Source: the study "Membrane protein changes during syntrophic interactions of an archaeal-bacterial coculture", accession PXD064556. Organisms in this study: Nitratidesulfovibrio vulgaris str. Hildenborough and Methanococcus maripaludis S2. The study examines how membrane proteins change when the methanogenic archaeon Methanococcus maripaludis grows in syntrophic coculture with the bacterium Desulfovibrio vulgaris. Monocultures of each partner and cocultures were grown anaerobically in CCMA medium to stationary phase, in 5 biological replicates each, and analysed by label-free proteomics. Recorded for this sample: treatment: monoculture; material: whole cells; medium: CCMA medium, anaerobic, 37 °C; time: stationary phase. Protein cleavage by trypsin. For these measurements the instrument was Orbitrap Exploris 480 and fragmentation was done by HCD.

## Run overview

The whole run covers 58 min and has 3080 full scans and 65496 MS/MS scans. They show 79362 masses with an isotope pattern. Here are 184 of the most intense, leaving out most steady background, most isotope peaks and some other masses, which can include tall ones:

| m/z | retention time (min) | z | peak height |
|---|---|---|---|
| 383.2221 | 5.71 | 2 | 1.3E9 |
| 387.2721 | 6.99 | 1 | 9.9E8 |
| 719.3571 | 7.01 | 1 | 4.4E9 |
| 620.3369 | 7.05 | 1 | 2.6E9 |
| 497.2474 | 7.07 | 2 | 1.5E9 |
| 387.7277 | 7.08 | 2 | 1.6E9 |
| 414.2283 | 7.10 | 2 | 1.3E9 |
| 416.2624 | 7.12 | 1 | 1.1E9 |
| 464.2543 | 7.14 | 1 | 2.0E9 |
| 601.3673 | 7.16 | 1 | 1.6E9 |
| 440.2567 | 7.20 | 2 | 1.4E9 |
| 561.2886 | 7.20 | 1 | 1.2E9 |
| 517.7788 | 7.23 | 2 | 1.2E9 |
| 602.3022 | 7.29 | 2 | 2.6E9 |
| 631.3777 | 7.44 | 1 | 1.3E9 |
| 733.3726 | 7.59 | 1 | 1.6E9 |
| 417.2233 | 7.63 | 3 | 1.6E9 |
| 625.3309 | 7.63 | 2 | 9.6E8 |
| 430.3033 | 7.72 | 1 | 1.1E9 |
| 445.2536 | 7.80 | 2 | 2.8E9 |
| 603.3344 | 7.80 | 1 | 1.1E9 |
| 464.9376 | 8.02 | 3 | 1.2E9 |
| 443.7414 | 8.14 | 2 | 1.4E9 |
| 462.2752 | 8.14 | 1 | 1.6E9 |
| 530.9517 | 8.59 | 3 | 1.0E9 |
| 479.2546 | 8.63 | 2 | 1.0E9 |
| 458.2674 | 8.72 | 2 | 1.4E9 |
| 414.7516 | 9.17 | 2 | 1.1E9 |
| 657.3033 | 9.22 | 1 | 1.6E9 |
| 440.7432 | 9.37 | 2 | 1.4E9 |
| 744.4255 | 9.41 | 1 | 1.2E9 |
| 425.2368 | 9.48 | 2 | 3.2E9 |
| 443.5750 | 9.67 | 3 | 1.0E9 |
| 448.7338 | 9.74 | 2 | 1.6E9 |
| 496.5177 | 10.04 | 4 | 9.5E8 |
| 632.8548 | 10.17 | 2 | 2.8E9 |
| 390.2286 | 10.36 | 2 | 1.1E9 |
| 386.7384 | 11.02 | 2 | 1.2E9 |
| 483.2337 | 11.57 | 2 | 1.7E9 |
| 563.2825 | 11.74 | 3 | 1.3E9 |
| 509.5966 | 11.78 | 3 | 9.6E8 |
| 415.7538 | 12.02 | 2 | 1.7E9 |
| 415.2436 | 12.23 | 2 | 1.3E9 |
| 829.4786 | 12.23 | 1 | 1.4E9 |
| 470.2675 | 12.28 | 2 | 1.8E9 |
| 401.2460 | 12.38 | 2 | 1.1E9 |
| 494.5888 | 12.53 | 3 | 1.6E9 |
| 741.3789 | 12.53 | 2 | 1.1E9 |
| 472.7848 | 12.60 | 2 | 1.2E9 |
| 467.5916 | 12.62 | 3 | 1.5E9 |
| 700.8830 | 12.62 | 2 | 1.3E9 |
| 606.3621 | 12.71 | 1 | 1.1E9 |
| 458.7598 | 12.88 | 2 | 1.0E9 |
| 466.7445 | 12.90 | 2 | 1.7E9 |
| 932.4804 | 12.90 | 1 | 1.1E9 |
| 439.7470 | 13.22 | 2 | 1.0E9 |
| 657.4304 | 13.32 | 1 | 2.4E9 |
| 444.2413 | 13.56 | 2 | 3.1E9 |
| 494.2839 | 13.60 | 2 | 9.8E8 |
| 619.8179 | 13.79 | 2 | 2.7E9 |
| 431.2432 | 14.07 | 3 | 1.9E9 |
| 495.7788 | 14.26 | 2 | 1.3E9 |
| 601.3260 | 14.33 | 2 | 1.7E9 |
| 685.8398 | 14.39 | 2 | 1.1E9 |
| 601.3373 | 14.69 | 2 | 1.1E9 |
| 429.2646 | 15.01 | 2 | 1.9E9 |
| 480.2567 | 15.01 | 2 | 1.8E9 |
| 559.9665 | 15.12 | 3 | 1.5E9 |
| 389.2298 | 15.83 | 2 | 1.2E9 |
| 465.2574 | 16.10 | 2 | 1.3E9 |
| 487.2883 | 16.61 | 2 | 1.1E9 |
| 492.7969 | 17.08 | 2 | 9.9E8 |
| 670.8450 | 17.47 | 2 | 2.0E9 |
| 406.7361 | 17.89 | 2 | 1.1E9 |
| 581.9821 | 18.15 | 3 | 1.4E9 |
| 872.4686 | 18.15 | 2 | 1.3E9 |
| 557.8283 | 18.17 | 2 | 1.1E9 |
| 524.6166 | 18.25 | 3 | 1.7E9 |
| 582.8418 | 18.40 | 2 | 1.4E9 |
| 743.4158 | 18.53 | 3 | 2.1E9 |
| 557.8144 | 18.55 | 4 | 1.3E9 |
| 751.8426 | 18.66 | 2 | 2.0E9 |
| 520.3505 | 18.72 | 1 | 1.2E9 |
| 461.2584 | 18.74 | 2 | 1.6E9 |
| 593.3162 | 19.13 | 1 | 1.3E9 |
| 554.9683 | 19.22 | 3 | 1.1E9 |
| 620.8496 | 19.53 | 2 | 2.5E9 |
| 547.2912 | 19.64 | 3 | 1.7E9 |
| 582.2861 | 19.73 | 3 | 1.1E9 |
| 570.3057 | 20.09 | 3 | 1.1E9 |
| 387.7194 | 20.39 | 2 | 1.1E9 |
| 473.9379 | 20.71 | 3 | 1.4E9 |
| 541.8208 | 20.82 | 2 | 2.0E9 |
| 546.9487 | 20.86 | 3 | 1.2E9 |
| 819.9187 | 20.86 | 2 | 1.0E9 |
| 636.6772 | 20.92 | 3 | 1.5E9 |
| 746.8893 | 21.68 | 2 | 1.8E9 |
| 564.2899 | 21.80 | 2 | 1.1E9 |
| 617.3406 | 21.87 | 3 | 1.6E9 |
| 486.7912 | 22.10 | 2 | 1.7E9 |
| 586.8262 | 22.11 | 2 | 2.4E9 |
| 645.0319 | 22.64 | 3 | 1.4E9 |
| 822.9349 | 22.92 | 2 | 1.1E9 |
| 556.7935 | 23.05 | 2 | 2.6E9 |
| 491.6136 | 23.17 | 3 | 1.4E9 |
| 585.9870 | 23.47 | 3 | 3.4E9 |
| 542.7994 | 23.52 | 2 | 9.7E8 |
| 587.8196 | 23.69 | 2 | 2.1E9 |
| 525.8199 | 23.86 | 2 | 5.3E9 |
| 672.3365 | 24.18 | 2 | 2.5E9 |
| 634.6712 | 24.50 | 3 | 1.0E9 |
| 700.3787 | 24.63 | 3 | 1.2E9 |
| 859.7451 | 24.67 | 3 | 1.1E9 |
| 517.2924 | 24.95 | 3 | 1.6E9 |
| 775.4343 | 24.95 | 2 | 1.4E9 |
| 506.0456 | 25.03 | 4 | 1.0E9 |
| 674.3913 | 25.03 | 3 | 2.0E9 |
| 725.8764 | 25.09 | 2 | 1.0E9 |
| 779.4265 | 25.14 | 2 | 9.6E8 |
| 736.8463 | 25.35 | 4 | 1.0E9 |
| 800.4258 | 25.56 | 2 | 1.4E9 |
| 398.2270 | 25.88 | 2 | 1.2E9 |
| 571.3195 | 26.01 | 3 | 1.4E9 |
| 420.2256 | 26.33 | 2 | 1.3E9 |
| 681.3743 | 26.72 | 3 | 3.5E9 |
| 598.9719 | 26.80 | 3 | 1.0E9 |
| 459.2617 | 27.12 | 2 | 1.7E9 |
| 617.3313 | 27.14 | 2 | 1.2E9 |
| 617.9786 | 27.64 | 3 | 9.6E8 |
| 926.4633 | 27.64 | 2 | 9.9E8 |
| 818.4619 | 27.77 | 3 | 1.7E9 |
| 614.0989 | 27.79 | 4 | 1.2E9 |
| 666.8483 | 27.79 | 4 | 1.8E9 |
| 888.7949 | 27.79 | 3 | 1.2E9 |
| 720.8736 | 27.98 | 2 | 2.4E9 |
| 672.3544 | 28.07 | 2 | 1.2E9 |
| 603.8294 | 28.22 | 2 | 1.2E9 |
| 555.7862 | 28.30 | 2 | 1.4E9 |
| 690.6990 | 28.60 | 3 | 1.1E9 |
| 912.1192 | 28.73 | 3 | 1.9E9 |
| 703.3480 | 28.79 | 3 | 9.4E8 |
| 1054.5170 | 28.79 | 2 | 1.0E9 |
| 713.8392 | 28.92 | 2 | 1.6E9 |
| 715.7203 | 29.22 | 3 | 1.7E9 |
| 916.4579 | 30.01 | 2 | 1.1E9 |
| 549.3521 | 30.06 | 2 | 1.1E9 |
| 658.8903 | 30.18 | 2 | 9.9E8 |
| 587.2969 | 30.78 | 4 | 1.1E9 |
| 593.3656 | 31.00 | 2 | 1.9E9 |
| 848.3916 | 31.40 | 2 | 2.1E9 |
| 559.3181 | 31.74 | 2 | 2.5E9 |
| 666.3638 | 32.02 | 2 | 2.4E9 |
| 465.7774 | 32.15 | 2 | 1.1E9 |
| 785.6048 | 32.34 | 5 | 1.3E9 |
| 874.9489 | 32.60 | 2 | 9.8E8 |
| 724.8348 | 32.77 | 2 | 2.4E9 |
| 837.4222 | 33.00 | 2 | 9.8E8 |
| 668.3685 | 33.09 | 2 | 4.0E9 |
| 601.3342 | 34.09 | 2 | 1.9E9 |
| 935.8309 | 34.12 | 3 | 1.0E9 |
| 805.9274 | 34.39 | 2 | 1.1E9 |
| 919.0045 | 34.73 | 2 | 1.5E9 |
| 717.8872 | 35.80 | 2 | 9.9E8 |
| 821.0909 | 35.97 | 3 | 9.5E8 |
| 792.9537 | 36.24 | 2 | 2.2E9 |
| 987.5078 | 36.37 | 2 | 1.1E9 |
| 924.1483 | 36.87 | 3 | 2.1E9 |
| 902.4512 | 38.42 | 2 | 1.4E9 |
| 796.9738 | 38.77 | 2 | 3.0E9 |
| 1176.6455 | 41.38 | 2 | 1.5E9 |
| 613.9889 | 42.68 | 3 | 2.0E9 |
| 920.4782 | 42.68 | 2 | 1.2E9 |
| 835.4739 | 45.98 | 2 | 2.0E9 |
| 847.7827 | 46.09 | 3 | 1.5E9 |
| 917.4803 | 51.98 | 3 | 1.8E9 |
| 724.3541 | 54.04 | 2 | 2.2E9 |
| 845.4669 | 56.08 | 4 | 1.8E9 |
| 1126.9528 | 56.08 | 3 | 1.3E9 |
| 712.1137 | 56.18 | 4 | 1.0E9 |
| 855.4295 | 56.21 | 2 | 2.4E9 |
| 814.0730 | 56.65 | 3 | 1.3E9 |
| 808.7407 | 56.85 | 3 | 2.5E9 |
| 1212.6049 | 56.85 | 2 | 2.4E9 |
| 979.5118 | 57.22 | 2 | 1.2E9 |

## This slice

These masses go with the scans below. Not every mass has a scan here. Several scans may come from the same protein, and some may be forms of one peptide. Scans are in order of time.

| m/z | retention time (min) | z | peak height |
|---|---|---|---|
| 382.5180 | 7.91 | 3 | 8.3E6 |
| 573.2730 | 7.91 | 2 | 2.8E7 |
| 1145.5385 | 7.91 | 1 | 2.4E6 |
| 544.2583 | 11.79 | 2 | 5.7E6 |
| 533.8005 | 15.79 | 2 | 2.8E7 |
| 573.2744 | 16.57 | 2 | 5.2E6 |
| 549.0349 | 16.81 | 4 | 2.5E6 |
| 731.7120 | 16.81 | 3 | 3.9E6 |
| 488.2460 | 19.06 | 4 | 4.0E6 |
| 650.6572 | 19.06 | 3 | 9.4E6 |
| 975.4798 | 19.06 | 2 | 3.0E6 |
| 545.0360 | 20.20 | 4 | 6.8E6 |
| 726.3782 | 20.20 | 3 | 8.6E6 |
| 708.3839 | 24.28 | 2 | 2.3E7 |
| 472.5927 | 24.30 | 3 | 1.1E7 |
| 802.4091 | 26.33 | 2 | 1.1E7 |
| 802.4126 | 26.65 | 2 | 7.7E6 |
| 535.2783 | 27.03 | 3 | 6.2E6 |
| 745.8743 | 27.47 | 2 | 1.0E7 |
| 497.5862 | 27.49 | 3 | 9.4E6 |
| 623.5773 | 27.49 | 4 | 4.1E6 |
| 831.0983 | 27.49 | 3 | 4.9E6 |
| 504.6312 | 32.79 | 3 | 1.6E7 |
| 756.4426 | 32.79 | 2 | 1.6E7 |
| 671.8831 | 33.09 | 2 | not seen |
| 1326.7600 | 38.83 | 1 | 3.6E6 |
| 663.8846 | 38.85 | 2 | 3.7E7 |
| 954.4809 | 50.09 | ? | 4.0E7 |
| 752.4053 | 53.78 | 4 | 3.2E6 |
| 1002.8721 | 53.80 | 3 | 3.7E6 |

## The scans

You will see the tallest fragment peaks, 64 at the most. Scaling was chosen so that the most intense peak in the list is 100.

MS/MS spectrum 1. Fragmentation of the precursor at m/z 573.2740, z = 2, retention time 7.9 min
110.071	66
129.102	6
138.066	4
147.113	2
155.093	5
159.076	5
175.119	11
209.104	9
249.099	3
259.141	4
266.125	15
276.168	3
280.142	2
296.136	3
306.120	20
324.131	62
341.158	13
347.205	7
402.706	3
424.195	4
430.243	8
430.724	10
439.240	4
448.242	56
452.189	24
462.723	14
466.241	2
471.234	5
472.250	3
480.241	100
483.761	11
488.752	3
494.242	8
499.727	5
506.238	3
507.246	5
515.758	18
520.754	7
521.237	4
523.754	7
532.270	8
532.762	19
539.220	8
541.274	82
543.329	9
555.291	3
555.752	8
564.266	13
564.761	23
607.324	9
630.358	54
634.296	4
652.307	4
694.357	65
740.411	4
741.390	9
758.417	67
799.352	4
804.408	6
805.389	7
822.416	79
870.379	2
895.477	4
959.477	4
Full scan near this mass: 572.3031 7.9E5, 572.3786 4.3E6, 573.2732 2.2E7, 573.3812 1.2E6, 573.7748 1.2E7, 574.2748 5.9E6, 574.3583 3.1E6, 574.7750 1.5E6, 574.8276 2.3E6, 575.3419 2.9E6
Ranked matches: {"DAHQSLM[Oxidation]ATR": "99%"}
Peak labels:
* 110.071 = imm(H)
* 159.076 = a2
* 175.119 = y1
* 209.104 = int(AH)
* 259.141 = y2-NH3
* 266.125 = int(HQ)
* 276.168 = y2
* 296.136 = a3
* 306.120 = b3-H2O
* 324.131 = b3
* 347.205 = y3
* 402.706 = y7-H2O^2
* 424.195 = a4
* 430.243 = y4-CH4SO
* 448.242 = y8-CH4SO^2
* 452.189 = b4
* 466.241 = int(HQSL)
* 471.234 = y8-H2O^2
* 480.241 = y8^2
* 483.761 = y9-CH4SO^2
* 494.242 = y4
* 507.246 = y9-NH3^2
* 515.758 = y9^2
* 539.220 = b5
* 541.274 = prec-CH4SO^2
* 543.329 = y5-CH4SO
* 564.266 = prec-H2O^2
* 564.761 = prec-NH3^2
* 607.324 = y5
* 630.358 = y6-CH4SO
* 634.296 = b6-H2O
* 652.307 = b6
* 694.357 = y6
* 758.417 = y7-CH4SO
* 804.408 = y7-H2O
* 805.389 = y7-NH3
* 822.416 = y7
* 870.379 = b8
* 895.477 = y8-CH4SO
* 959.477 = y8

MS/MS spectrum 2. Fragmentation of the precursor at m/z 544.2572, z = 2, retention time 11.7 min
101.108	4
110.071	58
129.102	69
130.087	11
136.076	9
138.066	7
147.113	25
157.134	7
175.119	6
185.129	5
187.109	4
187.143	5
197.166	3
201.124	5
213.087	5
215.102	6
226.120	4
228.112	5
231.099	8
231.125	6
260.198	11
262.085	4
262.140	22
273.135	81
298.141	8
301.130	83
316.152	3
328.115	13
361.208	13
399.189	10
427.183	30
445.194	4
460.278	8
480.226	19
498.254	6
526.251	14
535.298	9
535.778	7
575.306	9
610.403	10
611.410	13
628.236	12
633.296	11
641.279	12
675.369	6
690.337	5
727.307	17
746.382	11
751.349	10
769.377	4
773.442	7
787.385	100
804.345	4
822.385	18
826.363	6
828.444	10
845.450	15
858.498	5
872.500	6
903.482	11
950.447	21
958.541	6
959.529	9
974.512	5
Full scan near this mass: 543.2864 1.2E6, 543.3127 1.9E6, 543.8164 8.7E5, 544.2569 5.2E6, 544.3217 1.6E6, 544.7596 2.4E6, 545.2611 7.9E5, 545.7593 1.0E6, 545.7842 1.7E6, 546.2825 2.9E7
Ranked matches: {"HYPDDVVDK": "99%"}
Peak labels:
* 101.108 = imm(K)
* 110.071 = imm(H)
* 129.102 = y1-H2O
* 130.087 = y1-NH3
* 136.076 = imm(Y)
* 147.113 = y1
* 187.109 = int(DV-CO)
* 213.087 = int(PD)
* 215.102 = int(DV)
* 262.140 = y2
* 273.135 = a2
* 301.130 = b2
* 328.115 = int(PDD)
* 361.208 = y3
* 427.183 = int(PDDV)
* 460.278 = y4
* 526.251 = int(PDDVV)
* 575.306 = y5
* 628.236 = b5
* 641.279 = int(PDDVVD)
* 690.337 = y6
* 727.307 = b6
* 769.377 = y7-H2O
* 787.385 = y7
* 950.447 = y8

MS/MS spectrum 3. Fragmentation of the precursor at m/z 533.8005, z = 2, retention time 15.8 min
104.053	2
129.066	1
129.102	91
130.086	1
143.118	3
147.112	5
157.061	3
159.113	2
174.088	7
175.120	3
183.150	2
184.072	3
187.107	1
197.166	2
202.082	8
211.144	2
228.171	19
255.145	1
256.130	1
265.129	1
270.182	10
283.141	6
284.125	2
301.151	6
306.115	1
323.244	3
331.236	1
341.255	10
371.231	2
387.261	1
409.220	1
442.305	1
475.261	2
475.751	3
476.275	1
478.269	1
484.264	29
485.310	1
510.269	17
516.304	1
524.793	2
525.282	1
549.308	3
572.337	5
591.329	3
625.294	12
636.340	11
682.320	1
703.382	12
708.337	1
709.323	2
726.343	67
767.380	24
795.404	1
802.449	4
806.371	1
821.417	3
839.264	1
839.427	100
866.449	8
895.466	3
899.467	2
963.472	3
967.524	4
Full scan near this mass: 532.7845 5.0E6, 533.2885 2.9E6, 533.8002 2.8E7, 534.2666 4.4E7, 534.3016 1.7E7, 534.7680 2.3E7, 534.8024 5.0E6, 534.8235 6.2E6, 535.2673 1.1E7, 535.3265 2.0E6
Ranked matches: {"VKITDTSFR": "99%"}
Peak labels:
* 175.120 = y1
* 211.144 = b2-NH3
* 228.171 = b2
* 323.244 = b3-H2O
* 341.255 = b3
* 409.220 = y3
* 442.305 = b4
* 475.261 = y8-H2O^2
* 475.751 = y8-NH3^2
* 484.264 = y8^2
* 510.269 = y4
* 524.793 = prec-H2O^2
* 525.282 = prec-NH3^2
* 625.294 = y5
* 708.337 = y6-H2O
* 709.323 = y6-NH3
* 726.343 = y6
* 821.417 = y7-H2O
* 839.427 = y7
* 967.524 = y8
Probably mixed in: NSVM[Oxidation]SAMLAK/2 at m/z 534.27, with y1 147.112, b2 202.082, b3 301.151, y3 331.236, y7 767.380, y8 866.449

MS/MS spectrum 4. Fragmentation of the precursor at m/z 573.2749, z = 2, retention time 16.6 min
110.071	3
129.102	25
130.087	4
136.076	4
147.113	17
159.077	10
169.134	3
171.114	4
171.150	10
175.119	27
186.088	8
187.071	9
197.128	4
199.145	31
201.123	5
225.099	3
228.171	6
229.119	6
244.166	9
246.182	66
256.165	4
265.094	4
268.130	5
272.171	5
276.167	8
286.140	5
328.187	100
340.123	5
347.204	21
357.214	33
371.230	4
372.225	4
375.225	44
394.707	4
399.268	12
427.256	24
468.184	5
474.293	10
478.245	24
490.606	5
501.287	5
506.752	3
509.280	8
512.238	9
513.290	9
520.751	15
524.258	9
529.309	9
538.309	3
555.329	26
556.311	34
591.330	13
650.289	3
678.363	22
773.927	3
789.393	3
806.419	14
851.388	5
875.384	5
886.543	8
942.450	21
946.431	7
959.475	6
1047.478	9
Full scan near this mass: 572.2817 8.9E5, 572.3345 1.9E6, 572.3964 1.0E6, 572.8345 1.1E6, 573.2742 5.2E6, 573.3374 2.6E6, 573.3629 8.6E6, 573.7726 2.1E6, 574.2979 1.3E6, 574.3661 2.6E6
The same precursor as scan 1, but 9 min later. A modification may sit on another residue here, which would move the fragments between the two sites. Shared peaks include scan 1's y1, y2, y3 and y8.
Ranked matches: {"DAH[Oxidation]QSLMATR": "90%"}
Peak labels:
* 110.071 = imm(H)
* 159.077 = a2
* 175.119 = y1
* 187.071 = b2
* 276.167 = y2
* 340.123 = b3
* 347.204 = y3
* 394.707 = y7-H2O^2
* 468.184 = b4
* 478.245 = y4
* 506.752 = y9-H2O^2
* 591.330 = y5
* 650.289 = b6-H2O
* 678.363 = y6
* 789.393 = y7-NH3
* 806.419 = y7
* 942.450 = y8-NH3
* 959.475 = y8

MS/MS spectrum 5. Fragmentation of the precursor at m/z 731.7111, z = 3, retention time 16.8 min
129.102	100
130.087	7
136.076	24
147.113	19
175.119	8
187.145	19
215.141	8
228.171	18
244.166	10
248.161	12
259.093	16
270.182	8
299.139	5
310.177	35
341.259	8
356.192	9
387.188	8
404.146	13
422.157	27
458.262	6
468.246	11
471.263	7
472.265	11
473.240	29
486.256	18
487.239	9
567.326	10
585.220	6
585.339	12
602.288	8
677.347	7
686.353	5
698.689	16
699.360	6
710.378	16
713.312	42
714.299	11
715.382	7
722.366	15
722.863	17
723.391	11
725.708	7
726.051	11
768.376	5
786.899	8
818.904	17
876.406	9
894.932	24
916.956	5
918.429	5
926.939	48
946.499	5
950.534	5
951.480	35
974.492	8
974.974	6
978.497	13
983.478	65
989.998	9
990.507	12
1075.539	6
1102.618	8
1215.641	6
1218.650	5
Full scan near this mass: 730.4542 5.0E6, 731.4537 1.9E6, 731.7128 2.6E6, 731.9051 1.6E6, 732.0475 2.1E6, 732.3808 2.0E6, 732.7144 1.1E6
Compared with scan 3, the neutral mass is about 1126.53 Da heavier. Recurring here: that scan's b2, b3 and y1.
Ranked matches: {"VKITDTSFRDAHQSLM[Oxidation]ATR": "90%"}
Peak labels:
* 175.119 = y1
* 228.171 = b2
* 341.259 = b3
* 458.262 = int(KITD)
* 677.347 = b12-H2O^2
* 686.353 = b12^2
* 698.689 = y18^3
* 710.378 = prec-CH4SO^3
* 725.708 = prec-H2O^3
* 768.376 = y13^2
* 786.899 = y14-CH4SO^2
* 818.904 = y14^2
* 876.406 = y15^2
* 894.932 = y16-CH4SO^2
* 918.429 = y16-NH3^2
* 926.939 = y16^2
* 951.480 = y17-CH4SO^2
* 974.974 = y17-NH3^2
* 983.478 = y17^2

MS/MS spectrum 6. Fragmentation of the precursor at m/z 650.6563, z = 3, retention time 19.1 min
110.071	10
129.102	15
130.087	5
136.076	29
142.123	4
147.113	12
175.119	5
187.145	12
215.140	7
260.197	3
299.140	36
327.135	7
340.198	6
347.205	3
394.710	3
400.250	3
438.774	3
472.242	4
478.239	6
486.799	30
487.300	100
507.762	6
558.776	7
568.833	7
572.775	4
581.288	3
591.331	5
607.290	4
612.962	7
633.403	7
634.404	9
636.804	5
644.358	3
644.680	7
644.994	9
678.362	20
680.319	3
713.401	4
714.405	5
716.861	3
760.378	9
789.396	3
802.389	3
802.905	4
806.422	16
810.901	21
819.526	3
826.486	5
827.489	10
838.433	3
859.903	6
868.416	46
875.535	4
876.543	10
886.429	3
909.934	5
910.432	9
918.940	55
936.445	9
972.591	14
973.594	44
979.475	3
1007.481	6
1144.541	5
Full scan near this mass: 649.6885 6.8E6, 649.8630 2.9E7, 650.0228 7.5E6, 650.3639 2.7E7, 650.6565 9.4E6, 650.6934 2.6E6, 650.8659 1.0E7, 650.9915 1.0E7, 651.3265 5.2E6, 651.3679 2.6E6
Relative to scan 4, the neutral mass is about 804.41 Da heavier. The peaks in common include that scan's y1, y3, y5, y6 and y7. Shifted by that mass: scan 4's b3 to 1144.541 (b10 here).
Ranked matches: {"ITDTSFRDAHQSLMATR": "99%"}
Peak labels:
* 110.071 = imm(H)
* 175.119 = y1
* 187.145 = a2
* 215.140 = b2
* 347.205 = y3
* 394.710 = y7-H2O^2
* 472.242 = y8^2
* 507.762 = y9^2
* 572.775 = b10^2
* 591.331 = y5
* 612.962 = y16^3
* 636.804 = b11^2
* 678.362 = y6
* 680.319 = b12^2
* 716.861 = y12^2
* 760.378 = y13^2
* 789.396 = y7-NH3
* 802.389 = b14^2
* 806.422 = y7
* 810.901 = y14^2
* 859.903 = y15-NH3^2
* 868.416 = y15^2
* 909.934 = y16-H2O^2
* 910.432 = y16-NH3^2
* 918.940 = y16^2
* 936.445 = b8
* 1007.481 = b9
* 1144.541 = b10

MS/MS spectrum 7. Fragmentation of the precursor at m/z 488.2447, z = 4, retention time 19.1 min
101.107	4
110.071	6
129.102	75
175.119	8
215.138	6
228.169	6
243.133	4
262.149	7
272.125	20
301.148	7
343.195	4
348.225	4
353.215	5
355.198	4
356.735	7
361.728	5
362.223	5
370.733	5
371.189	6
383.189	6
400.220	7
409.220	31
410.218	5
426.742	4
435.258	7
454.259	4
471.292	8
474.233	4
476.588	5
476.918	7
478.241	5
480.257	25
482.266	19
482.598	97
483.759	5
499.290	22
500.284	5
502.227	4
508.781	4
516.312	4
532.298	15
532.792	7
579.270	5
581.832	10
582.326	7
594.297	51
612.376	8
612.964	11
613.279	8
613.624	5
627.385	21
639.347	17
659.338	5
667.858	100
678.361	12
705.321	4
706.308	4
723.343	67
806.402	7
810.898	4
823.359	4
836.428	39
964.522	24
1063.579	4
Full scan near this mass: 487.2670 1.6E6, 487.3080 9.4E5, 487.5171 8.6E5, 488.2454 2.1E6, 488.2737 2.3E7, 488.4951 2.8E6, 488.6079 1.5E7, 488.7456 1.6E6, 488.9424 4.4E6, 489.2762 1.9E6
Same neutral mass as scan 6, at another charge and at about the same time. The peaks in common include scan 6's b2, y1, y6, y14^2 and y16^3.
Ranked matches: {"ITDTSFRDAHQSLMATR": "90%"}
Peak labels:
* 110.071 = imm(H)
* 175.119 = y1
* 215.138 = b2
* 478.241 = y4
* 579.270 = y15^3
* 612.964 = y16^3
* 678.361 = y6
* 810.898 = y14^2
Probably mixed in: KGDVVKIENAFSR/3 at m/z 488.27, with y2 262.149, b3 301.148, b4 400.220, y3 409.220, y4 480.257, b5 499.290, y5 594.297, b6 627.385, y6 723.343, y7 836.428, y8 964.522

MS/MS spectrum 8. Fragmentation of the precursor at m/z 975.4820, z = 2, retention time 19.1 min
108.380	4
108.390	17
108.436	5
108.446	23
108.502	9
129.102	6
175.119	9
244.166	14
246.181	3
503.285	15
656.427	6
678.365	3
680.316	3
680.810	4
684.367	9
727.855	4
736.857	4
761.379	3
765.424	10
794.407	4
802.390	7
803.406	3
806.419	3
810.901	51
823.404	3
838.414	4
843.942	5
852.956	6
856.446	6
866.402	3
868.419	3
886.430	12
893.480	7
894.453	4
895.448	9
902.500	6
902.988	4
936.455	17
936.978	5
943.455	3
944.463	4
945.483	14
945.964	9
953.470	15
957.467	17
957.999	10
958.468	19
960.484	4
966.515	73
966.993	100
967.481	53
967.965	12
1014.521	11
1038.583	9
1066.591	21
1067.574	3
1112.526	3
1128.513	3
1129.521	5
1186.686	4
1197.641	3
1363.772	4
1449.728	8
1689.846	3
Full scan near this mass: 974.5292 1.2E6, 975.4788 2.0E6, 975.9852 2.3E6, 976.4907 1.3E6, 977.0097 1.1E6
Same neutral mass as scan 7, at another charge and at about the same time. Recurring here: scan 7's y1, y6 and y14^2.
Ranked matches: {"ITDTSFRDAHQSLMATR": "99%"}
Peak labels:
* 175.119 = y1
* 678.365 = y6
* 680.316 = b12^2
* 727.855 = b13-H2O^2
* 736.857 = b13^2
* 802.390 = b14^2
* 803.406 = b7-H2O
* 806.419 = y7
* 810.901 = y14^2
* 868.419 = y15^2
* 936.455 = b8
* 1014.521 = y9
* 1112.526 = y10-NH3
* 1129.521 = y10

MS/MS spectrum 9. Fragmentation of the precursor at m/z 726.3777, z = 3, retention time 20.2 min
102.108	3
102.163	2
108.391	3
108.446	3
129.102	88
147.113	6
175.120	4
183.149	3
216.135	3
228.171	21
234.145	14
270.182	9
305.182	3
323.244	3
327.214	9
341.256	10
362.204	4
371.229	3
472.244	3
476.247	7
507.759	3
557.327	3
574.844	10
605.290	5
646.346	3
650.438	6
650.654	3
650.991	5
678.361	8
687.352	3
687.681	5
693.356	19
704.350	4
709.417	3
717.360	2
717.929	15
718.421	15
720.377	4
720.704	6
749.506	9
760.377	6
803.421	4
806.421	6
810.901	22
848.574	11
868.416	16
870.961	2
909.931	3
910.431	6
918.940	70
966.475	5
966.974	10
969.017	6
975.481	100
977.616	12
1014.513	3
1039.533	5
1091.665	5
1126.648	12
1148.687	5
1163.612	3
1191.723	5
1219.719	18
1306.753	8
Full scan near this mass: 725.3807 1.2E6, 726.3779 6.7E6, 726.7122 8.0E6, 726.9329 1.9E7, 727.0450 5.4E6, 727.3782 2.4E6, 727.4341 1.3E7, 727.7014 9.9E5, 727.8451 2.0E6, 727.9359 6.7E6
Compared with scan 5, the neutral mass is about 16.00 Da lighter. The peaks in common include that scan's b2, b3 and y1. Moved by the same mass, divided by the ion's charge: that scan's y13^2 to 760.377, y14^2 to 810.901, y15^2 to 868.416, y16^2 to 918.940, y17^2 to 975.481.
Ranked matches: {"VKITDTSFRDAHQSLMATR": "99%"}
Peak labels:
* 175.120 = y1
* 228.171 = b2
* 323.244 = b3-H2O
* 341.256 = b3
* 472.244 = y8^2
* 507.759 = y9^2
* 557.327 = b5
* 650.654 = y17^3
* 650.991 = y17^3 isotope
* 678.361 = y6
* 693.356 = y18^3
* 720.377 = prec-H2O^3
* 720.704 = prec-NH3^3
* 760.377 = y13^2
* 806.421 = y7
* 810.901 = y14^2
* 868.416 = y15^2
* 909.931 = y16-H2O^2
* 910.431 = y16-NH3^2
* 918.940 = y16^2
* 966.475 = y17-H2O^2
* 966.974 = y17-NH3^2
* 975.481 = y17^2
* 1014.513 = y9
* 1039.533 = y18^2
* 1163.612 = b10
Probably mixed in: AVRPLIVVENGASK/2 at m/z 726.93, with y1 147.113, y2 234.145, y3 305.182, b3 327.214, y4 362.204, y5 476.247, y6 605.290, b6 650.438, b7 749.506, b8 848.574, b9 977.616, b10 1091.665, y11 1126.648, b11 1148.687, b12 1219.719, b13 1306.753

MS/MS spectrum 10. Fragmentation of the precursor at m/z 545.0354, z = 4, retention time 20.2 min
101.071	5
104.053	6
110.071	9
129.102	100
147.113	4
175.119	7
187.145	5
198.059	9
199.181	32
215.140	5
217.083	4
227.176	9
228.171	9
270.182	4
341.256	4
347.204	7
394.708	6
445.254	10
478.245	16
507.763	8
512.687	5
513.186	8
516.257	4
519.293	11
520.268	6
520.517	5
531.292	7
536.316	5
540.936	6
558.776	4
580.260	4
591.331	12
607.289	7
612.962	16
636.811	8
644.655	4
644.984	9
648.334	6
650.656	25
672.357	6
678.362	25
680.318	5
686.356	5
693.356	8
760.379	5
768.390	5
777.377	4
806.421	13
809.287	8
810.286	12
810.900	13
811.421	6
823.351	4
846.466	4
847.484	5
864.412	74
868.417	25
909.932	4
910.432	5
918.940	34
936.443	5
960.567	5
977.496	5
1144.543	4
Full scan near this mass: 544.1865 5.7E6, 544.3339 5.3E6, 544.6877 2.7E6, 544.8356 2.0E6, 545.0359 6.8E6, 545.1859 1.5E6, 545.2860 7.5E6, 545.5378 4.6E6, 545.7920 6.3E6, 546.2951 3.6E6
Same neutral mass as scan 9, at another charge and at about the same time. Recurring here: scan 9's y7, y9^2, y13^2, y14^2, y15^2, y16^2, y17^3 and y18^3.
Ranked matches: {"VKITDTSFRDAHQSLMATR": "99%"}
Peak labels:
* 101.071 = imm(Q)
* 104.053 = imm(M)
* 110.071 = imm(H)
* 175.119 = y1
* 228.171 = b2
* 341.256 = b3
* 347.204 = y3
* 394.708 = y7-H2O^2
* 478.245 = y4
* 507.763 = y9^2
* 520.268 = y18^4
* 520.517 = y18^4 isotope
* 540.936 = y14^3
* 591.331 = y5
* 612.962 = y16^3
* 650.656 = y17^3
* 678.362 = y6
* 686.356 = b12^2
* 693.356 = y18^3
* 760.379 = y13^2
* 806.421 = y7
* 810.900 = y14^2
* 868.417 = y15^2
* 909.932 = y16-H2O^2
* 910.432 = y16-NH3^2
* 918.940 = y16^2
Probably mixed in: LISEEPQFK/2 at m/z 545.79, with y1 147.113, b2 227.176, y4 519.293, y5 648.334, y6 777.377, y7 864.412, y8 977.496

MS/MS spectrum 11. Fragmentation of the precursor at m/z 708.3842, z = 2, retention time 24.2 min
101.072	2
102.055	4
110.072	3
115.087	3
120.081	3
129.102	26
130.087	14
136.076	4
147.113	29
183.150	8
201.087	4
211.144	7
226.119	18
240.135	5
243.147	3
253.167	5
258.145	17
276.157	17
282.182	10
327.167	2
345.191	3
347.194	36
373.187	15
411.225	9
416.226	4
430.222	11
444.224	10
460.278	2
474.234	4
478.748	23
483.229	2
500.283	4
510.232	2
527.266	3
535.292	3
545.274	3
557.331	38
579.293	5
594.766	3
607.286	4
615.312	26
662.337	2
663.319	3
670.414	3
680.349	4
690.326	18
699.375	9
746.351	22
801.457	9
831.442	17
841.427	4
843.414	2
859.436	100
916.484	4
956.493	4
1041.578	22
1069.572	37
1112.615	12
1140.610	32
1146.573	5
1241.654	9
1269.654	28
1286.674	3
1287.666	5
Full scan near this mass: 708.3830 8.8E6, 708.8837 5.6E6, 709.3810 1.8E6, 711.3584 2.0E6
Ranked matches: {"LRTEDMLPIAEK": "99%"}
Peak labels:
* 102.055 = imm(E)
* 129.102 = y1-H2O
* 130.087 = y1-NH3
* 147.113 = y1
* 183.150 = int(LP-CO)
* 201.087 = int(AE)
* 211.144 = int(LP)
* 253.167 = b2-NH3
* 258.145 = y2-H2O
* 276.157 = y2
* 282.182 = int(PIA)
* 347.194 = y3
* 411.225 = int(PIAE)
* 430.222 = b7^2
* 460.278 = y4
* 478.748 = b8^2
* 500.283 = b4
* 535.292 = b9^2
* 557.331 = y5
* 615.312 = b5
* 670.414 = y6
* 699.375 = prec-H2O^2
* 746.351 = b6
* 801.457 = y7
* 831.442 = a7
* 841.427 = b7-H2O
* 859.436 = b7
* 916.484 = y8
* 956.493 = b8
* 1041.578 = a9
* 1069.572 = b9
* 1112.615 = a10
* 1140.610 = b10
* 1146.573 = y10
* 1241.654 = a11
* 1269.654 = b11

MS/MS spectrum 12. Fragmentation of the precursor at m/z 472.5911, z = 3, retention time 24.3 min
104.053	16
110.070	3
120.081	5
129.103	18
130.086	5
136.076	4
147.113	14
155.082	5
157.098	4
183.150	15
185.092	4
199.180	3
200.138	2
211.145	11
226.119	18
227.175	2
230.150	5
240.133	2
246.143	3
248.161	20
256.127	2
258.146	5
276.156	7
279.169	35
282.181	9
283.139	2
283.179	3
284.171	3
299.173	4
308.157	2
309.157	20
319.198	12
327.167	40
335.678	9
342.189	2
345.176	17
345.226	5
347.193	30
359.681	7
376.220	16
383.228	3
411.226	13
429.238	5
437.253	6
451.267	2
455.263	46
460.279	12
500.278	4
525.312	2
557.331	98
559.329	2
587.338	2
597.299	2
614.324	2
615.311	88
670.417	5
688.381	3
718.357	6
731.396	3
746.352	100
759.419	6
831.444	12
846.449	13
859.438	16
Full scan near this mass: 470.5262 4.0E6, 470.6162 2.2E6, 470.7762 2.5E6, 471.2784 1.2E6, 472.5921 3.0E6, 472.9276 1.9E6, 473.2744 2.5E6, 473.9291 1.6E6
The same neutral mass as scan 11, at another charge and at about the same time. Shared peaks include scan 11's b6, b7, y1, y2, y3, y4, y5 and y6.
Ranked matches: {"LRTEDMLPIAEK": "99%"}
Peak labels:
* 104.053 = imm(M)
* 129.103 = y1-H2O
* 130.086 = y1-NH3
* 147.113 = y1
* 183.150 = int(LP-CO)
* 211.145 = int(LP)
* 258.146 = y2-H2O
* 276.156 = y2
* 279.169 = y5^2
* 282.181 = int(PIA)
* 308.157 = b5^2
* 347.193 = y3
* 411.226 = int(PIAE)
* 460.279 = y4
* 557.331 = y5
* 597.299 = b5-H2O
* 615.311 = b5
* 670.417 = y6
* 718.357 = a6
* 746.352 = b6
* 831.444 = a7
* 859.438 = b7

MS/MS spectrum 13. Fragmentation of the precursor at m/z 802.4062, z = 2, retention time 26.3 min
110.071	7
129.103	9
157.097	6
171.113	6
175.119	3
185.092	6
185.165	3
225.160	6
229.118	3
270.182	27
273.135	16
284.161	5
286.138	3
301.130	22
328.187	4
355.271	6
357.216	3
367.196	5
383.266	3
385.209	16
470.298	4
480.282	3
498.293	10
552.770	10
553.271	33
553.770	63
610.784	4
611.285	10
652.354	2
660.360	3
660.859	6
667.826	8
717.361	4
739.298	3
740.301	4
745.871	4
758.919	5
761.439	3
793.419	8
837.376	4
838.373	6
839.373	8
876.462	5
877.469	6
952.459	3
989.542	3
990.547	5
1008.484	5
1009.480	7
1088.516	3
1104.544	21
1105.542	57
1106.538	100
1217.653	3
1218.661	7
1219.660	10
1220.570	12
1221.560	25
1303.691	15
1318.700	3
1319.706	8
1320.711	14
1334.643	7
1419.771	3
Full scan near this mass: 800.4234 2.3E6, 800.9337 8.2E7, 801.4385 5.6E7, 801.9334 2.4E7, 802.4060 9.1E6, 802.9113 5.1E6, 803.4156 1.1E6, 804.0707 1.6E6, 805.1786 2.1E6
Ranked matches: {"HYPDDVVDKFIQK": "60%"}
Peak labels:
* 110.071 = imm(H)
* 129.103 = y1-H2O
* 273.135 = a2
* 301.130 = b2
* 480.282 = y8-NH3^2
* 652.354 = y11^2
* 793.419 = prec-H2O^2
* 1303.691 = y11

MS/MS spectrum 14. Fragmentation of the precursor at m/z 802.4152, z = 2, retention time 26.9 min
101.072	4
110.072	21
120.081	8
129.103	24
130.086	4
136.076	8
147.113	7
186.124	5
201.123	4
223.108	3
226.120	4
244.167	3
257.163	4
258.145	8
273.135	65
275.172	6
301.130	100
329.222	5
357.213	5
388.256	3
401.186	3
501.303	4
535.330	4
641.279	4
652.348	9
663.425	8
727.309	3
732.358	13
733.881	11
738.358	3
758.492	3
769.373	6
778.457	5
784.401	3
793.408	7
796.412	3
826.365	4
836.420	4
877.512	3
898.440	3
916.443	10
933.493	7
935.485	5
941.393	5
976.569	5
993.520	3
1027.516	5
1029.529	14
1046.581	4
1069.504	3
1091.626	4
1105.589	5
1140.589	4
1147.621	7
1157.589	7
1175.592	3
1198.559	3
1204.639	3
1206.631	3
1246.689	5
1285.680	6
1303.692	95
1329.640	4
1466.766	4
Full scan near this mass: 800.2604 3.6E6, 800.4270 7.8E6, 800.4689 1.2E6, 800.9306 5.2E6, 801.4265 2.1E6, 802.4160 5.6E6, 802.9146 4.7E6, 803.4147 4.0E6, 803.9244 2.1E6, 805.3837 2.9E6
Relative to scan 2, the neutral mass is about 516.32 Da heavier. The peaks in common include scan 2's b2, b6 and y1. Shifted by that mass: that scan's y2 to 778.457 (y6 here), y3 to 877.512 (y7 here), y5 to 1091.626 (y9 here), y6 to 1206.631 (y10 here), y7 to 1303.692 (y11 here).
Ranked matches: {"HYPDDVVDKFIQK": "99%"}
Peak labels:
* 101.072 = imm(Q)
* 110.072 = imm(H)
* 120.081 = imm(F)
* 129.103 = y1-H2O
* 130.086 = y1-NH3
* 136.076 = imm(Y)
* 147.113 = y1
* 257.163 = y2-H2O
* 258.145 = y2-NH3
* 273.135 = a2
* 275.172 = y2
* 301.130 = b2
* 388.256 = y3
* 535.330 = y4
* 641.279 = int(PDDVVD)
* 652.348 = y11^2
* 663.425 = y5
* 727.309 = b6
* 733.881 = y12^2
* 778.457 = y6
* 793.408 = prec-H2O^2
* 826.365 = b7
* 877.512 = y7
* 941.393 = b8
* 976.569 = y8
* 1069.504 = b9
* 1091.626 = y9
* 1198.559 = b10-H2O
* 1206.631 = y10
* 1285.680 = y11-H2O
* 1303.692 = y11
* 1329.640 = b11
* 1466.766 = y12
Probably mixed in: VSGIVTLTTTEPTGVK/2 at m/z 801.96, with b4 357.213, y5 501.303, y9 933.493, y10 1046.581, y11 1147.621, y12 1246.689

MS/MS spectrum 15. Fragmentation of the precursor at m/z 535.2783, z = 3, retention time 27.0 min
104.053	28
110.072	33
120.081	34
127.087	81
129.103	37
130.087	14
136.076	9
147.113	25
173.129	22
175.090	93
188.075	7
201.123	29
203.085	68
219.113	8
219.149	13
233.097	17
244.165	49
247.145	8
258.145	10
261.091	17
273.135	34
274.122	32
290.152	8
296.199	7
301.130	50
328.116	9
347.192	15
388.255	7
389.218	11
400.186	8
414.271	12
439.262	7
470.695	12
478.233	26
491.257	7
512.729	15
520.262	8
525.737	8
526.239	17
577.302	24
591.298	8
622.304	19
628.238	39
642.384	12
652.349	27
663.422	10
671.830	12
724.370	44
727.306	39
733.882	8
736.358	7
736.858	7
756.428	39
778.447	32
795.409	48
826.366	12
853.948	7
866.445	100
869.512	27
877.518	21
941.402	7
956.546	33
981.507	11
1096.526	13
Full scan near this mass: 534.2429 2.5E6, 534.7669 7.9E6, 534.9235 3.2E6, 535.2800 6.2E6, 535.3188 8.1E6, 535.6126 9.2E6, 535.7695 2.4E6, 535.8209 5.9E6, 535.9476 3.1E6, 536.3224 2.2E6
Same neutral mass as scan 14, in a different charge state and at about the same time. Recurring here: scan 14's b8, y1, y3, y5, y6, y7, y11^2 and y12^2.
Ranked matches: {"HYPDDVVDKFIQK": "99%"}
Peak labels:
* 110.072 = imm(H)
* 120.081 = imm(F)
* 129.103 = y1-H2O
* 130.087 = y1-NH3
* 136.076 = imm(Y)
* 147.113 = y1
* 258.145 = y2-NH3
* 273.135 = a2
* 301.130 = b2
* 328.116 = int(PDD)
* 388.255 = y3
* 389.218 = int(FIQ)
* 439.262 = y7^2
* 628.238 = b5
* 652.349 = y11^2
* 663.422 = y5
* 727.306 = b6
* 733.882 = y12^2
* 778.447 = y6
* 877.518 = y7
* 941.402 = b8
Probably mixed in: AMAAFVMAEK/2 at m/z 534.77, with b2 203.085, b3 274.122, y3 347.192, y4 478.233, y5 577.302, b6 591.298, y6 724.370, y7 795.409, y8 866.445

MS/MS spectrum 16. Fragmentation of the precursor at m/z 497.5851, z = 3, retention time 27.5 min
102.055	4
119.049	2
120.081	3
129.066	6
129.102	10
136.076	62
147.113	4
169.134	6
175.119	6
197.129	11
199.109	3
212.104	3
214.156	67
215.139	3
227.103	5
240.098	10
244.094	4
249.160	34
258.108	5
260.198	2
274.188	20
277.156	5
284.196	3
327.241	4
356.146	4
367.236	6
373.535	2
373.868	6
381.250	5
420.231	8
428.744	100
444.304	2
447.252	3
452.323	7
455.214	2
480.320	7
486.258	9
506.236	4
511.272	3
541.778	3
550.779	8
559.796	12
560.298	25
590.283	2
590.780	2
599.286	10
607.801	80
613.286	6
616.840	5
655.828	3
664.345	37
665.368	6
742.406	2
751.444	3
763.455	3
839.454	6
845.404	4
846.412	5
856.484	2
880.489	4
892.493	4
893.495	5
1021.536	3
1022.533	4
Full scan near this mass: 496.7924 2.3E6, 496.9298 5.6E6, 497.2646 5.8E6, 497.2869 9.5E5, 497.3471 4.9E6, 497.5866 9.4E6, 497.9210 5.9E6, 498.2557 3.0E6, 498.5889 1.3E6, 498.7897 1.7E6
Ranked matches: {"YLNEDPWERLR": "99%"}
Peak labels:
* 102.055 = imm(E)
* 136.076 = imm(Y)
* 175.119 = y1
* 244.094 = int(NE)
* 249.160 = a2
* 277.156 = b2
* 420.231 = y6-NH3^2
* 428.744 = y6^2
* 444.304 = y3
* 486.258 = y7^2
* 541.778 = y8-H2O^2
* 550.779 = y8^2
* 599.286 = y9-NH3^2
* 607.801 = y9^2
* 655.828 = y10-NH3^2
* 664.345 = y10^2
* 742.406 = y5-NH3
* 839.454 = y6-NH3
* 856.484 = y6

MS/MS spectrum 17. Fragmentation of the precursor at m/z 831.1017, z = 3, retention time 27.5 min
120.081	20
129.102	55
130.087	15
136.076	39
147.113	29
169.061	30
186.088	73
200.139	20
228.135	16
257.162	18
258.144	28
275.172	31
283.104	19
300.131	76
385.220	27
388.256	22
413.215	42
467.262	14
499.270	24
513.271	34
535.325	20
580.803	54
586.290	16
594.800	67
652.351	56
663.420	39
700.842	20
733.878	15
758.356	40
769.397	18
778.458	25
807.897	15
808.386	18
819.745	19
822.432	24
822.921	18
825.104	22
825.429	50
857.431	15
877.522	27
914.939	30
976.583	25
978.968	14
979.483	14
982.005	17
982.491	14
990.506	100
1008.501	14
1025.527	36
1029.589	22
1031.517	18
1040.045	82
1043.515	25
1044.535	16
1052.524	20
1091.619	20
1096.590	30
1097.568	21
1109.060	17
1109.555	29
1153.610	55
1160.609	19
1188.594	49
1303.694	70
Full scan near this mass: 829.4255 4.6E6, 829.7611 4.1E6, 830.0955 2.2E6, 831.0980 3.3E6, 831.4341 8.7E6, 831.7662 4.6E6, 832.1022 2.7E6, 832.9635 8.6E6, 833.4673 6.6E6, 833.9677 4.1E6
Compared with scan 14, this peptide measures about 887.47 Da heavier. Recurring here: that scan's y5, y6, y7, y8, y9, y11, y11^2 and y12^2. Moved by the same mass: that scan's b2 to 1188.594 (b10 here).
Ranked matches: {"GQNLVGYRHYPDDVVDKFIQK": "99%"}
Peak labels:
* 120.081 = imm(F)
* 129.102 = y1-H2O
* 130.087 = y1-NH3
* 136.076 = imm(Y)
* 147.113 = y1
* 169.061 = b2-NH3
* 186.088 = b2
* 200.139 = int(NL-CO)
* 228.135 = int(NL)
* 257.162 = y2-H2O
* 258.144 = y2-NH3
* 275.172 = y2
* 283.104 = b3-NH3
* 300.131 = b3
* 385.220 = a4
* 388.256 = y3
* 413.215 = b4
* 513.271 = b9^2
* 535.325 = y4
* 586.290 = b10-NH3^2
* 594.800 = b10^2
* 652.351 = y11^2
* 663.420 = y5
* 700.842 = b12^2
* 733.878 = y12^2
* 758.356 = b13^2
* 778.458 = y6
* 807.897 = b14^2
* 825.104 = prec-H2O^3
* 825.429 = prec-NH3^3
* 857.431 = b15^2
* 877.522 = y7
* 914.939 = b16^2
* 976.583 = y8
* 982.005 = y16-NH3^2
* 990.506 = y16^2
* 1008.501 = b9-NH3
* 1025.527 = b9
* 1031.517 = y17-NH3^2
* 1040.045 = y17^2
* 1043.515 = b18-H2O^2
* 1052.524 = b18^2
* 1091.619 = y9
* 1096.590 = y18^2
* 1109.060 = b19^2
* 1109.555 = b19^2 isotope
* 1153.610 = y19^2
* 1188.594 = b10
* 1303.694 = y11

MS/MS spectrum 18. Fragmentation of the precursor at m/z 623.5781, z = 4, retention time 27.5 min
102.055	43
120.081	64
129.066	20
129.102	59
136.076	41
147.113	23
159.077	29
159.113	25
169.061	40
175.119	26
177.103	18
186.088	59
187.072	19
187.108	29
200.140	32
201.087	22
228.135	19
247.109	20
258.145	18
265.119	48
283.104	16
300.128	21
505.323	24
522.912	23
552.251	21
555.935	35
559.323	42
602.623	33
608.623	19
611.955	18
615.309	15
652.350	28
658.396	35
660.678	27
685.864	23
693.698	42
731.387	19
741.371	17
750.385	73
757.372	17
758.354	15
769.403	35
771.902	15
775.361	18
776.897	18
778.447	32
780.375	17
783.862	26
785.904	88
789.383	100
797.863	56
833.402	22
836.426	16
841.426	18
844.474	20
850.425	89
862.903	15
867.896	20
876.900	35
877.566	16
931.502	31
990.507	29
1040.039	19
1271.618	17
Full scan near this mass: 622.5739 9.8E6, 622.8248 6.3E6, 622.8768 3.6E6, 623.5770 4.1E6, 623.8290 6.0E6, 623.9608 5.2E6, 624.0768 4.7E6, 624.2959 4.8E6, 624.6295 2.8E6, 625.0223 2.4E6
Same neutral mass as scan 17, in a different charge state and at about the same time. Recurring here: scan 17's b2, b3, b13^2, y1, y6, y11^2, y16^2 and y17^2.
Ranked matches: {"GQNLVGYRHYPDDVVDKFIQK": "90%"}
Peak labels:
* 120.081 = imm(F)
* 129.102 = y1-H2O
* 136.076 = imm(Y)
* 147.113 = y1
* 169.061 = b2-NH3
* 186.088 = b2
* 258.145 = y2-NH3
* 283.104 = b3-NH3
* 300.128 = b3
* 652.350 = y11^2
* 660.678 = y16^3
* 693.698 = y17^3
* 731.387 = y18^3
* 758.354 = b13^2
* 769.403 = y19^3
* 778.447 = y6
* 990.507 = y16^2
* 1040.039 = y17^2

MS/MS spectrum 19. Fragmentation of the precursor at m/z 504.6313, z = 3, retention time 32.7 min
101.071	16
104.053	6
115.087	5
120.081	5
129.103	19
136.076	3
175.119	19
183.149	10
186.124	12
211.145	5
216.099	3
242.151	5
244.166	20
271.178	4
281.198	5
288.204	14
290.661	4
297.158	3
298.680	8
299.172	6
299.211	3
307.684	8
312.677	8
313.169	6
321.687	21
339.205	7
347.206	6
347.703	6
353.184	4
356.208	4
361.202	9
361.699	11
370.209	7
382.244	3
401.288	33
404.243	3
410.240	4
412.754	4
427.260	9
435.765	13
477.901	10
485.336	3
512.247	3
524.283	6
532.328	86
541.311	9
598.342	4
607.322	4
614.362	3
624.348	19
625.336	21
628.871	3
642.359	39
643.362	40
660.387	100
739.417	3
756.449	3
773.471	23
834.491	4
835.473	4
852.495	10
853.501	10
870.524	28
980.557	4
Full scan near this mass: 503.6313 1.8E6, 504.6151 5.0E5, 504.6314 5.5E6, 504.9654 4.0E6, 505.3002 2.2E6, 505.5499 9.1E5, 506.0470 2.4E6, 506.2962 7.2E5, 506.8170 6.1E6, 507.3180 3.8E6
Ranked matches: {"GKIQNTPLQMLLR": "98%"}
Peak labels:
* 101.071 = imm(Q)
* 104.053 = imm(M)
* 175.119 = y1
* 183.149 = int(PL-CO)
* 186.124 = b2
* 211.145 = int(PL)
* 216.099 = int(NT)
* 242.151 = int(IQ)
* 271.178 = y2-NH3
* 281.198 = b3-H2O
* 288.204 = y2
* 299.211 = b3
* 312.677 = b6-H2O^2
* 313.169 = b6-NH3^2
* 339.205 = int(PLQ)
* 361.202 = b7-H2O^2
* 361.699 = b7-NH3^2
* 370.209 = b7^2
* 401.288 = y3
* 410.240 = b4-NH3
* 435.765 = y7^2
* 524.283 = b5-NH3
* 532.328 = y4
* 541.311 = b5
* 614.362 = a6
* 624.348 = b6-H2O
* 625.336 = b6-NH3
* 642.359 = b6
* 643.362 = y5-NH3
* 660.387 = y5
* 739.417 = b7
* 756.449 = y6-NH3
* 773.471 = y6
* 834.491 = b8-H2O
* 835.473 = b8-NH3
* 852.495 = b8
* 853.501 = y7-NH3
* 870.524 = y7
* 980.557 = b9

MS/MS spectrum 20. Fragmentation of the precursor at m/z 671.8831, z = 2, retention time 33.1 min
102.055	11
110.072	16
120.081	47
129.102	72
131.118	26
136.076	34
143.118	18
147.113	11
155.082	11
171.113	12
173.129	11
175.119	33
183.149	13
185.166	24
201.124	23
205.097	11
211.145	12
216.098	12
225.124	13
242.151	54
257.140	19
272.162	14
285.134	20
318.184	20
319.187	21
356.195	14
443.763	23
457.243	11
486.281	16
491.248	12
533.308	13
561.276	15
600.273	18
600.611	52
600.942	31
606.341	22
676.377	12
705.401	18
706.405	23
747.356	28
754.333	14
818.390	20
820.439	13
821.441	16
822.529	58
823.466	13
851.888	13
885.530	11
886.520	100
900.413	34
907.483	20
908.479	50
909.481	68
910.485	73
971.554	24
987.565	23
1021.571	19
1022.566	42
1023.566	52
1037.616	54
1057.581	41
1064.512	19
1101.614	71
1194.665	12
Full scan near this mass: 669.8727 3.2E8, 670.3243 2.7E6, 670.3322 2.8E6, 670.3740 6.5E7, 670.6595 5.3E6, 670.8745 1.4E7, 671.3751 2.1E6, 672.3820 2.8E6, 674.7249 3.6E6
Ranked matches: {"IQNTPLQM[Oxidation]LLR": "99%"}
Peak labels:
* 175.119 = y1
* 225.124 = b2-NH3
* 242.151 = b2
* 356.195 = b3
* 443.763 = y7^2
* 457.243 = b4
* 606.341 = y10-H2O^2
* 676.377 = y5
* 886.520 = y7
* 987.565 = y8
* 1037.616 = y9-CH4SO
* 1101.614 = y9

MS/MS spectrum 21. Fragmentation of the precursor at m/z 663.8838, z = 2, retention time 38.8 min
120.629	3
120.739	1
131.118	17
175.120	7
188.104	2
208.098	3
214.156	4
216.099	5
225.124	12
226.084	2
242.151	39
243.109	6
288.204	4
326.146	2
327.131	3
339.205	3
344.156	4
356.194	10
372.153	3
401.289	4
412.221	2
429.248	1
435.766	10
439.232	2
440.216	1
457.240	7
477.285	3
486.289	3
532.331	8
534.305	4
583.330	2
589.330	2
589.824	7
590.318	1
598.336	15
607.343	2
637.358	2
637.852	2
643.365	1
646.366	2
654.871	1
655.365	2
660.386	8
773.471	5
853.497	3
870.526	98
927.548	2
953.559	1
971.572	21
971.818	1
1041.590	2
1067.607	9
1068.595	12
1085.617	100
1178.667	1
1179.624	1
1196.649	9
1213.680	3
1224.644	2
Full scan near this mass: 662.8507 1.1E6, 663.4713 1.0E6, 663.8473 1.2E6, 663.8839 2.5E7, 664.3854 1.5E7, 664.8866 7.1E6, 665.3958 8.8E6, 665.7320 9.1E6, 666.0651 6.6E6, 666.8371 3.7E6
Compared with scan 20, this peptide measures about 16.00 Da lighter. Shared peaks include scan 20's b2, b3, b4 and y1. Moved by the same mass, divided by the ion's charge: that scan's y5 to 660.386, y7 to 870.526, y7^2 to 435.766, y8 to 971.572, y9 to 1085.617.
Ranked matches: {"IQNTPLQMLLR": "99%"}
Peak labels:
* 175.120 = y1
* 188.104 = int(NT-CO)
* 214.156 = a2
* 216.099 = int(NT)
* 225.124 = b2-NH3
* 242.151 = b2
* 243.109 = int(QN)
* 288.204 = y2
* 326.146 = int(QNT-H2O)
* 339.205 = int(PLQ)
* 344.156 = int(QNT)
* 356.194 = b3
* 401.289 = y3
* 429.248 = a4
* 435.766 = y7^2
* 439.232 = b4-H2O
* 440.216 = b4-NH3
* 457.240 = b4
* 477.285 = y8-H2O^2
* 486.289 = y8^2
* 532.331 = y4
* 534.305 = y9-H2O^2
* 583.330 = int(PLQML)
* 598.336 = y10-H2O^2
* 607.343 = y10^2
* 643.365 = y5-NH3
* 655.365 = prec-NH3^2
* 660.386 = y5
* 773.471 = y6
* 853.497 = y7-NH3
* 870.526 = y7
* 953.559 = y8-H2O
* 971.572 = y8
* 1067.607 = y9-H2O
* 1068.595 = y9-NH3
* 1085.617 = y9
* 1196.649 = y10-NH3
* 1213.680 = y10

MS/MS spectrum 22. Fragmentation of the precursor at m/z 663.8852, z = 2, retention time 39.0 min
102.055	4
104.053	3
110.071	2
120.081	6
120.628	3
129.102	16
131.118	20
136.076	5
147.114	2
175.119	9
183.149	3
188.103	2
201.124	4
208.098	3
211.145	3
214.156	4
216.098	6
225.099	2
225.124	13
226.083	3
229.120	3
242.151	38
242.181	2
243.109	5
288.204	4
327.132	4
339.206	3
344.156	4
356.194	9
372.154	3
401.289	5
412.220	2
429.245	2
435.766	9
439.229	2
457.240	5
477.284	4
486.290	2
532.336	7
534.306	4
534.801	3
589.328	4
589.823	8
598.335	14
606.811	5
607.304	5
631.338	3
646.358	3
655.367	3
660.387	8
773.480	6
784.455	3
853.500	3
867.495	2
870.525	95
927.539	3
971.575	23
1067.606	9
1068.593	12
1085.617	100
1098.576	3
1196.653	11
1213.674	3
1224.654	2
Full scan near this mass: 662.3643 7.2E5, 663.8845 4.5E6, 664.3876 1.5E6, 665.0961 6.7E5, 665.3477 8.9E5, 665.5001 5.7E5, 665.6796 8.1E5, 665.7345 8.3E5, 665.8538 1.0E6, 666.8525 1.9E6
Same precursor as scan 21 and at about the same time. The peaks in common include that scan's y3, y5, y7, y7^2, y8, y8^2, y9 and y10.
Ranked matches: {"IQNTPLQMLLR": "99%"}
Peak labels:
* 104.053 = imm(M)
* 175.119 = y1
* 183.149 = int(PL-CO)
* 188.103 = int(NT-CO)
* 211.145 = int(PL)
* 214.156 = a2
* 216.098 = int(NT)
* 225.124 = b2-NH3
* 242.151 = b2
* 243.109 = int(QN)
* 288.204 = y2
* 339.206 = int(PLQ)
* 344.156 = int(QNT)
* 356.194 = b3
* 401.289 = y3
* 429.245 = a4
* 435.766 = y7^2
* 439.229 = b4-H2O
* 457.240 = b4
* 477.284 = y8-H2O^2
* 486.290 = y8^2
* 534.306 = y9-H2O^2
* 534.801 = y9-NH3^2
* 598.335 = y10-H2O^2
* 655.367 = prec-NH3^2
* 660.387 = y5
* 853.500 = y7-NH3
* 870.525 = y7
* 971.575 = y8
* 1067.606 = y9-H2O
* 1068.593 = y9-NH3
* 1085.617 = y9
* 1196.653 = y10-NH3
* 1213.674 = y10

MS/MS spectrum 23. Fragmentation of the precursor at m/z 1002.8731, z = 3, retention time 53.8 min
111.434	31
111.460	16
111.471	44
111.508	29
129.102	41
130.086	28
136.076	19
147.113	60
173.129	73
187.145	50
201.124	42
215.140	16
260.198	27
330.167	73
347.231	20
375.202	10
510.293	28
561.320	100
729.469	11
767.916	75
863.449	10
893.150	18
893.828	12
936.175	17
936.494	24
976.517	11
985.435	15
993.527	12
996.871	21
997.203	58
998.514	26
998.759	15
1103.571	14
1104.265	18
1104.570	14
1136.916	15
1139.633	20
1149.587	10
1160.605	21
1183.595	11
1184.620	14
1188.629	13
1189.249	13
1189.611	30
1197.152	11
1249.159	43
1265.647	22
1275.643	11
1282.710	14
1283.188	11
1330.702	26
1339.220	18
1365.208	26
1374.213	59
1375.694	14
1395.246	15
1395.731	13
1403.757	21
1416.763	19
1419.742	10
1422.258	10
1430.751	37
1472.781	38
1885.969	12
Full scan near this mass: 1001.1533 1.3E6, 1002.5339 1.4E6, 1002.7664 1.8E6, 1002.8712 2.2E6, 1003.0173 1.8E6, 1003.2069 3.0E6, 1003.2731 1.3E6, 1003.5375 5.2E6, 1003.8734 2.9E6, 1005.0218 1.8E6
Ranked matches: {"SIENGIDIVRIFDALNDIRNVEYSIK": "90%"}
Peak labels:
* 129.102 = y1-H2O
* 130.086 = y1-NH3
* 136.076 = imm(Y)
* 147.113 = y1
* 173.129 = a2
* 201.124 = b2
* 260.198 = y2
* 330.167 = b3
* 347.231 = y3
* 510.293 = y4
* 561.320 = y9^2
* 767.916 = y13^2
* 893.150 = y23^3
* 996.871 = prec-H2O^3
* 997.203 = prec-NH3^3
* 1139.633 = y19^2
* 1188.629 = y20-NH3^2
* 1197.152 = y20^2
* 1249.159 = b22^2
* 1330.702 = b23^2
* 1339.220 = y23^2
* 1365.208 = b24-H2O^2
* 1374.213 = b24^2
* 1403.757 = y24^2
* 1430.751 = b25^2
* 1472.781 = b13
* 1885.969 = b17

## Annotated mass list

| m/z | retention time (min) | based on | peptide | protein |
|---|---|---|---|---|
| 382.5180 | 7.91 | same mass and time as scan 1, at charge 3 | DAHQSLM[Oxidation]ATR | pycB |
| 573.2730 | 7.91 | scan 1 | DAHQSLM[Oxidation]ATR | pycB |
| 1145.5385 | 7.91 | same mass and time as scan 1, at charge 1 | DAHQSLM[Oxidation]ATR | pycB |
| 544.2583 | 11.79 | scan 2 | HYPDDVVDK | pycB |
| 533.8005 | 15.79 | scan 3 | VKITDTSFR | pycB |
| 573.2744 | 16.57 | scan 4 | DAH[Oxidation]QSLMATR | pycB |
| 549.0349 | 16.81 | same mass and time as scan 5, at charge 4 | VKITDTSFRDAHQSLM[Oxidation]ATR | pycB |
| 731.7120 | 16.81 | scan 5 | VKITDTSFRDAHQSLM[Oxidation]ATR | pycB |
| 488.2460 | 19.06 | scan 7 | ITDTSFRDAHQSLMATR | pycB |
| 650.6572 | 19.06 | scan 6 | ITDTSFRDAHQSLMATR | pycB |
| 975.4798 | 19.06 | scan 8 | ITDTSFRDAHQSLMATR | pycB |
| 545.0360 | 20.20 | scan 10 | VKITDTSFRDAHQSLMATR | pycB |
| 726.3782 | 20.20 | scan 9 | VKITDTSFRDAHQSLMATR | pycB |
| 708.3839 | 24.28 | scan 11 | LRTEDMLPIAEK | pycB |
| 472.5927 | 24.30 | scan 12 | LRTEDMLPIAEK | pycB |
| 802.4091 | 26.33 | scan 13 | HYPDDVVDKFIQK (uncertain) | pycB, if the peptide is right |
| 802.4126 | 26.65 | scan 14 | HYPDDVVDKFIQK | pycB |
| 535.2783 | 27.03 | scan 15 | HYPDDVVDKFIQK | pycB |
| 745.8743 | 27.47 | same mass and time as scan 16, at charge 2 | YLNEDPWERLR | pycB |
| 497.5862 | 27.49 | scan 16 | YLNEDPWERLR | pycB |
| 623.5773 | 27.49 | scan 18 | GQNLVGYRHYPDDVVDKFIQK | pycB |
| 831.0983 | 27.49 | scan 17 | GQNLVGYRHYPDDVVDKFIQK | pycB |
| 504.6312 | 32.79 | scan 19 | GKIQNTPLQMLLR | pycB |
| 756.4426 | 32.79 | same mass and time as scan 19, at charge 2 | GKIQNTPLQMLLR | pycB |
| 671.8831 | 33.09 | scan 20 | IQNTPLQM[Oxidation]LLR | pycB |
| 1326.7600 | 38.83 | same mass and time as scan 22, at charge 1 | IQNTPLQMLLR | pycB |
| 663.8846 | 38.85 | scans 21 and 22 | IQNTPLQMLLR | pycB |
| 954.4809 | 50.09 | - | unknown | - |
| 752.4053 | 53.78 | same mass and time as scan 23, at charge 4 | SIENGIDIVRIFDALNDIRNVEYSIK | pycB |
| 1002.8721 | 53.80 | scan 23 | SIENGIDIVRIFDALNDIRNVEYSIK | pycB |

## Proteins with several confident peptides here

- Scans 1, 2, 3, 4, 5, 6, 7, 8, 9, 10, 11, 12, 14, 15, 16, 17, 18, 19, 20, 21, 22 and 23: 12 peptides of Pyruvate carboxylase subunit B (pycB, Q6M0D1). These scans cover residues 2-32, 55-65 and 69-128 of its 569 residues. Scan 13 may belong here too.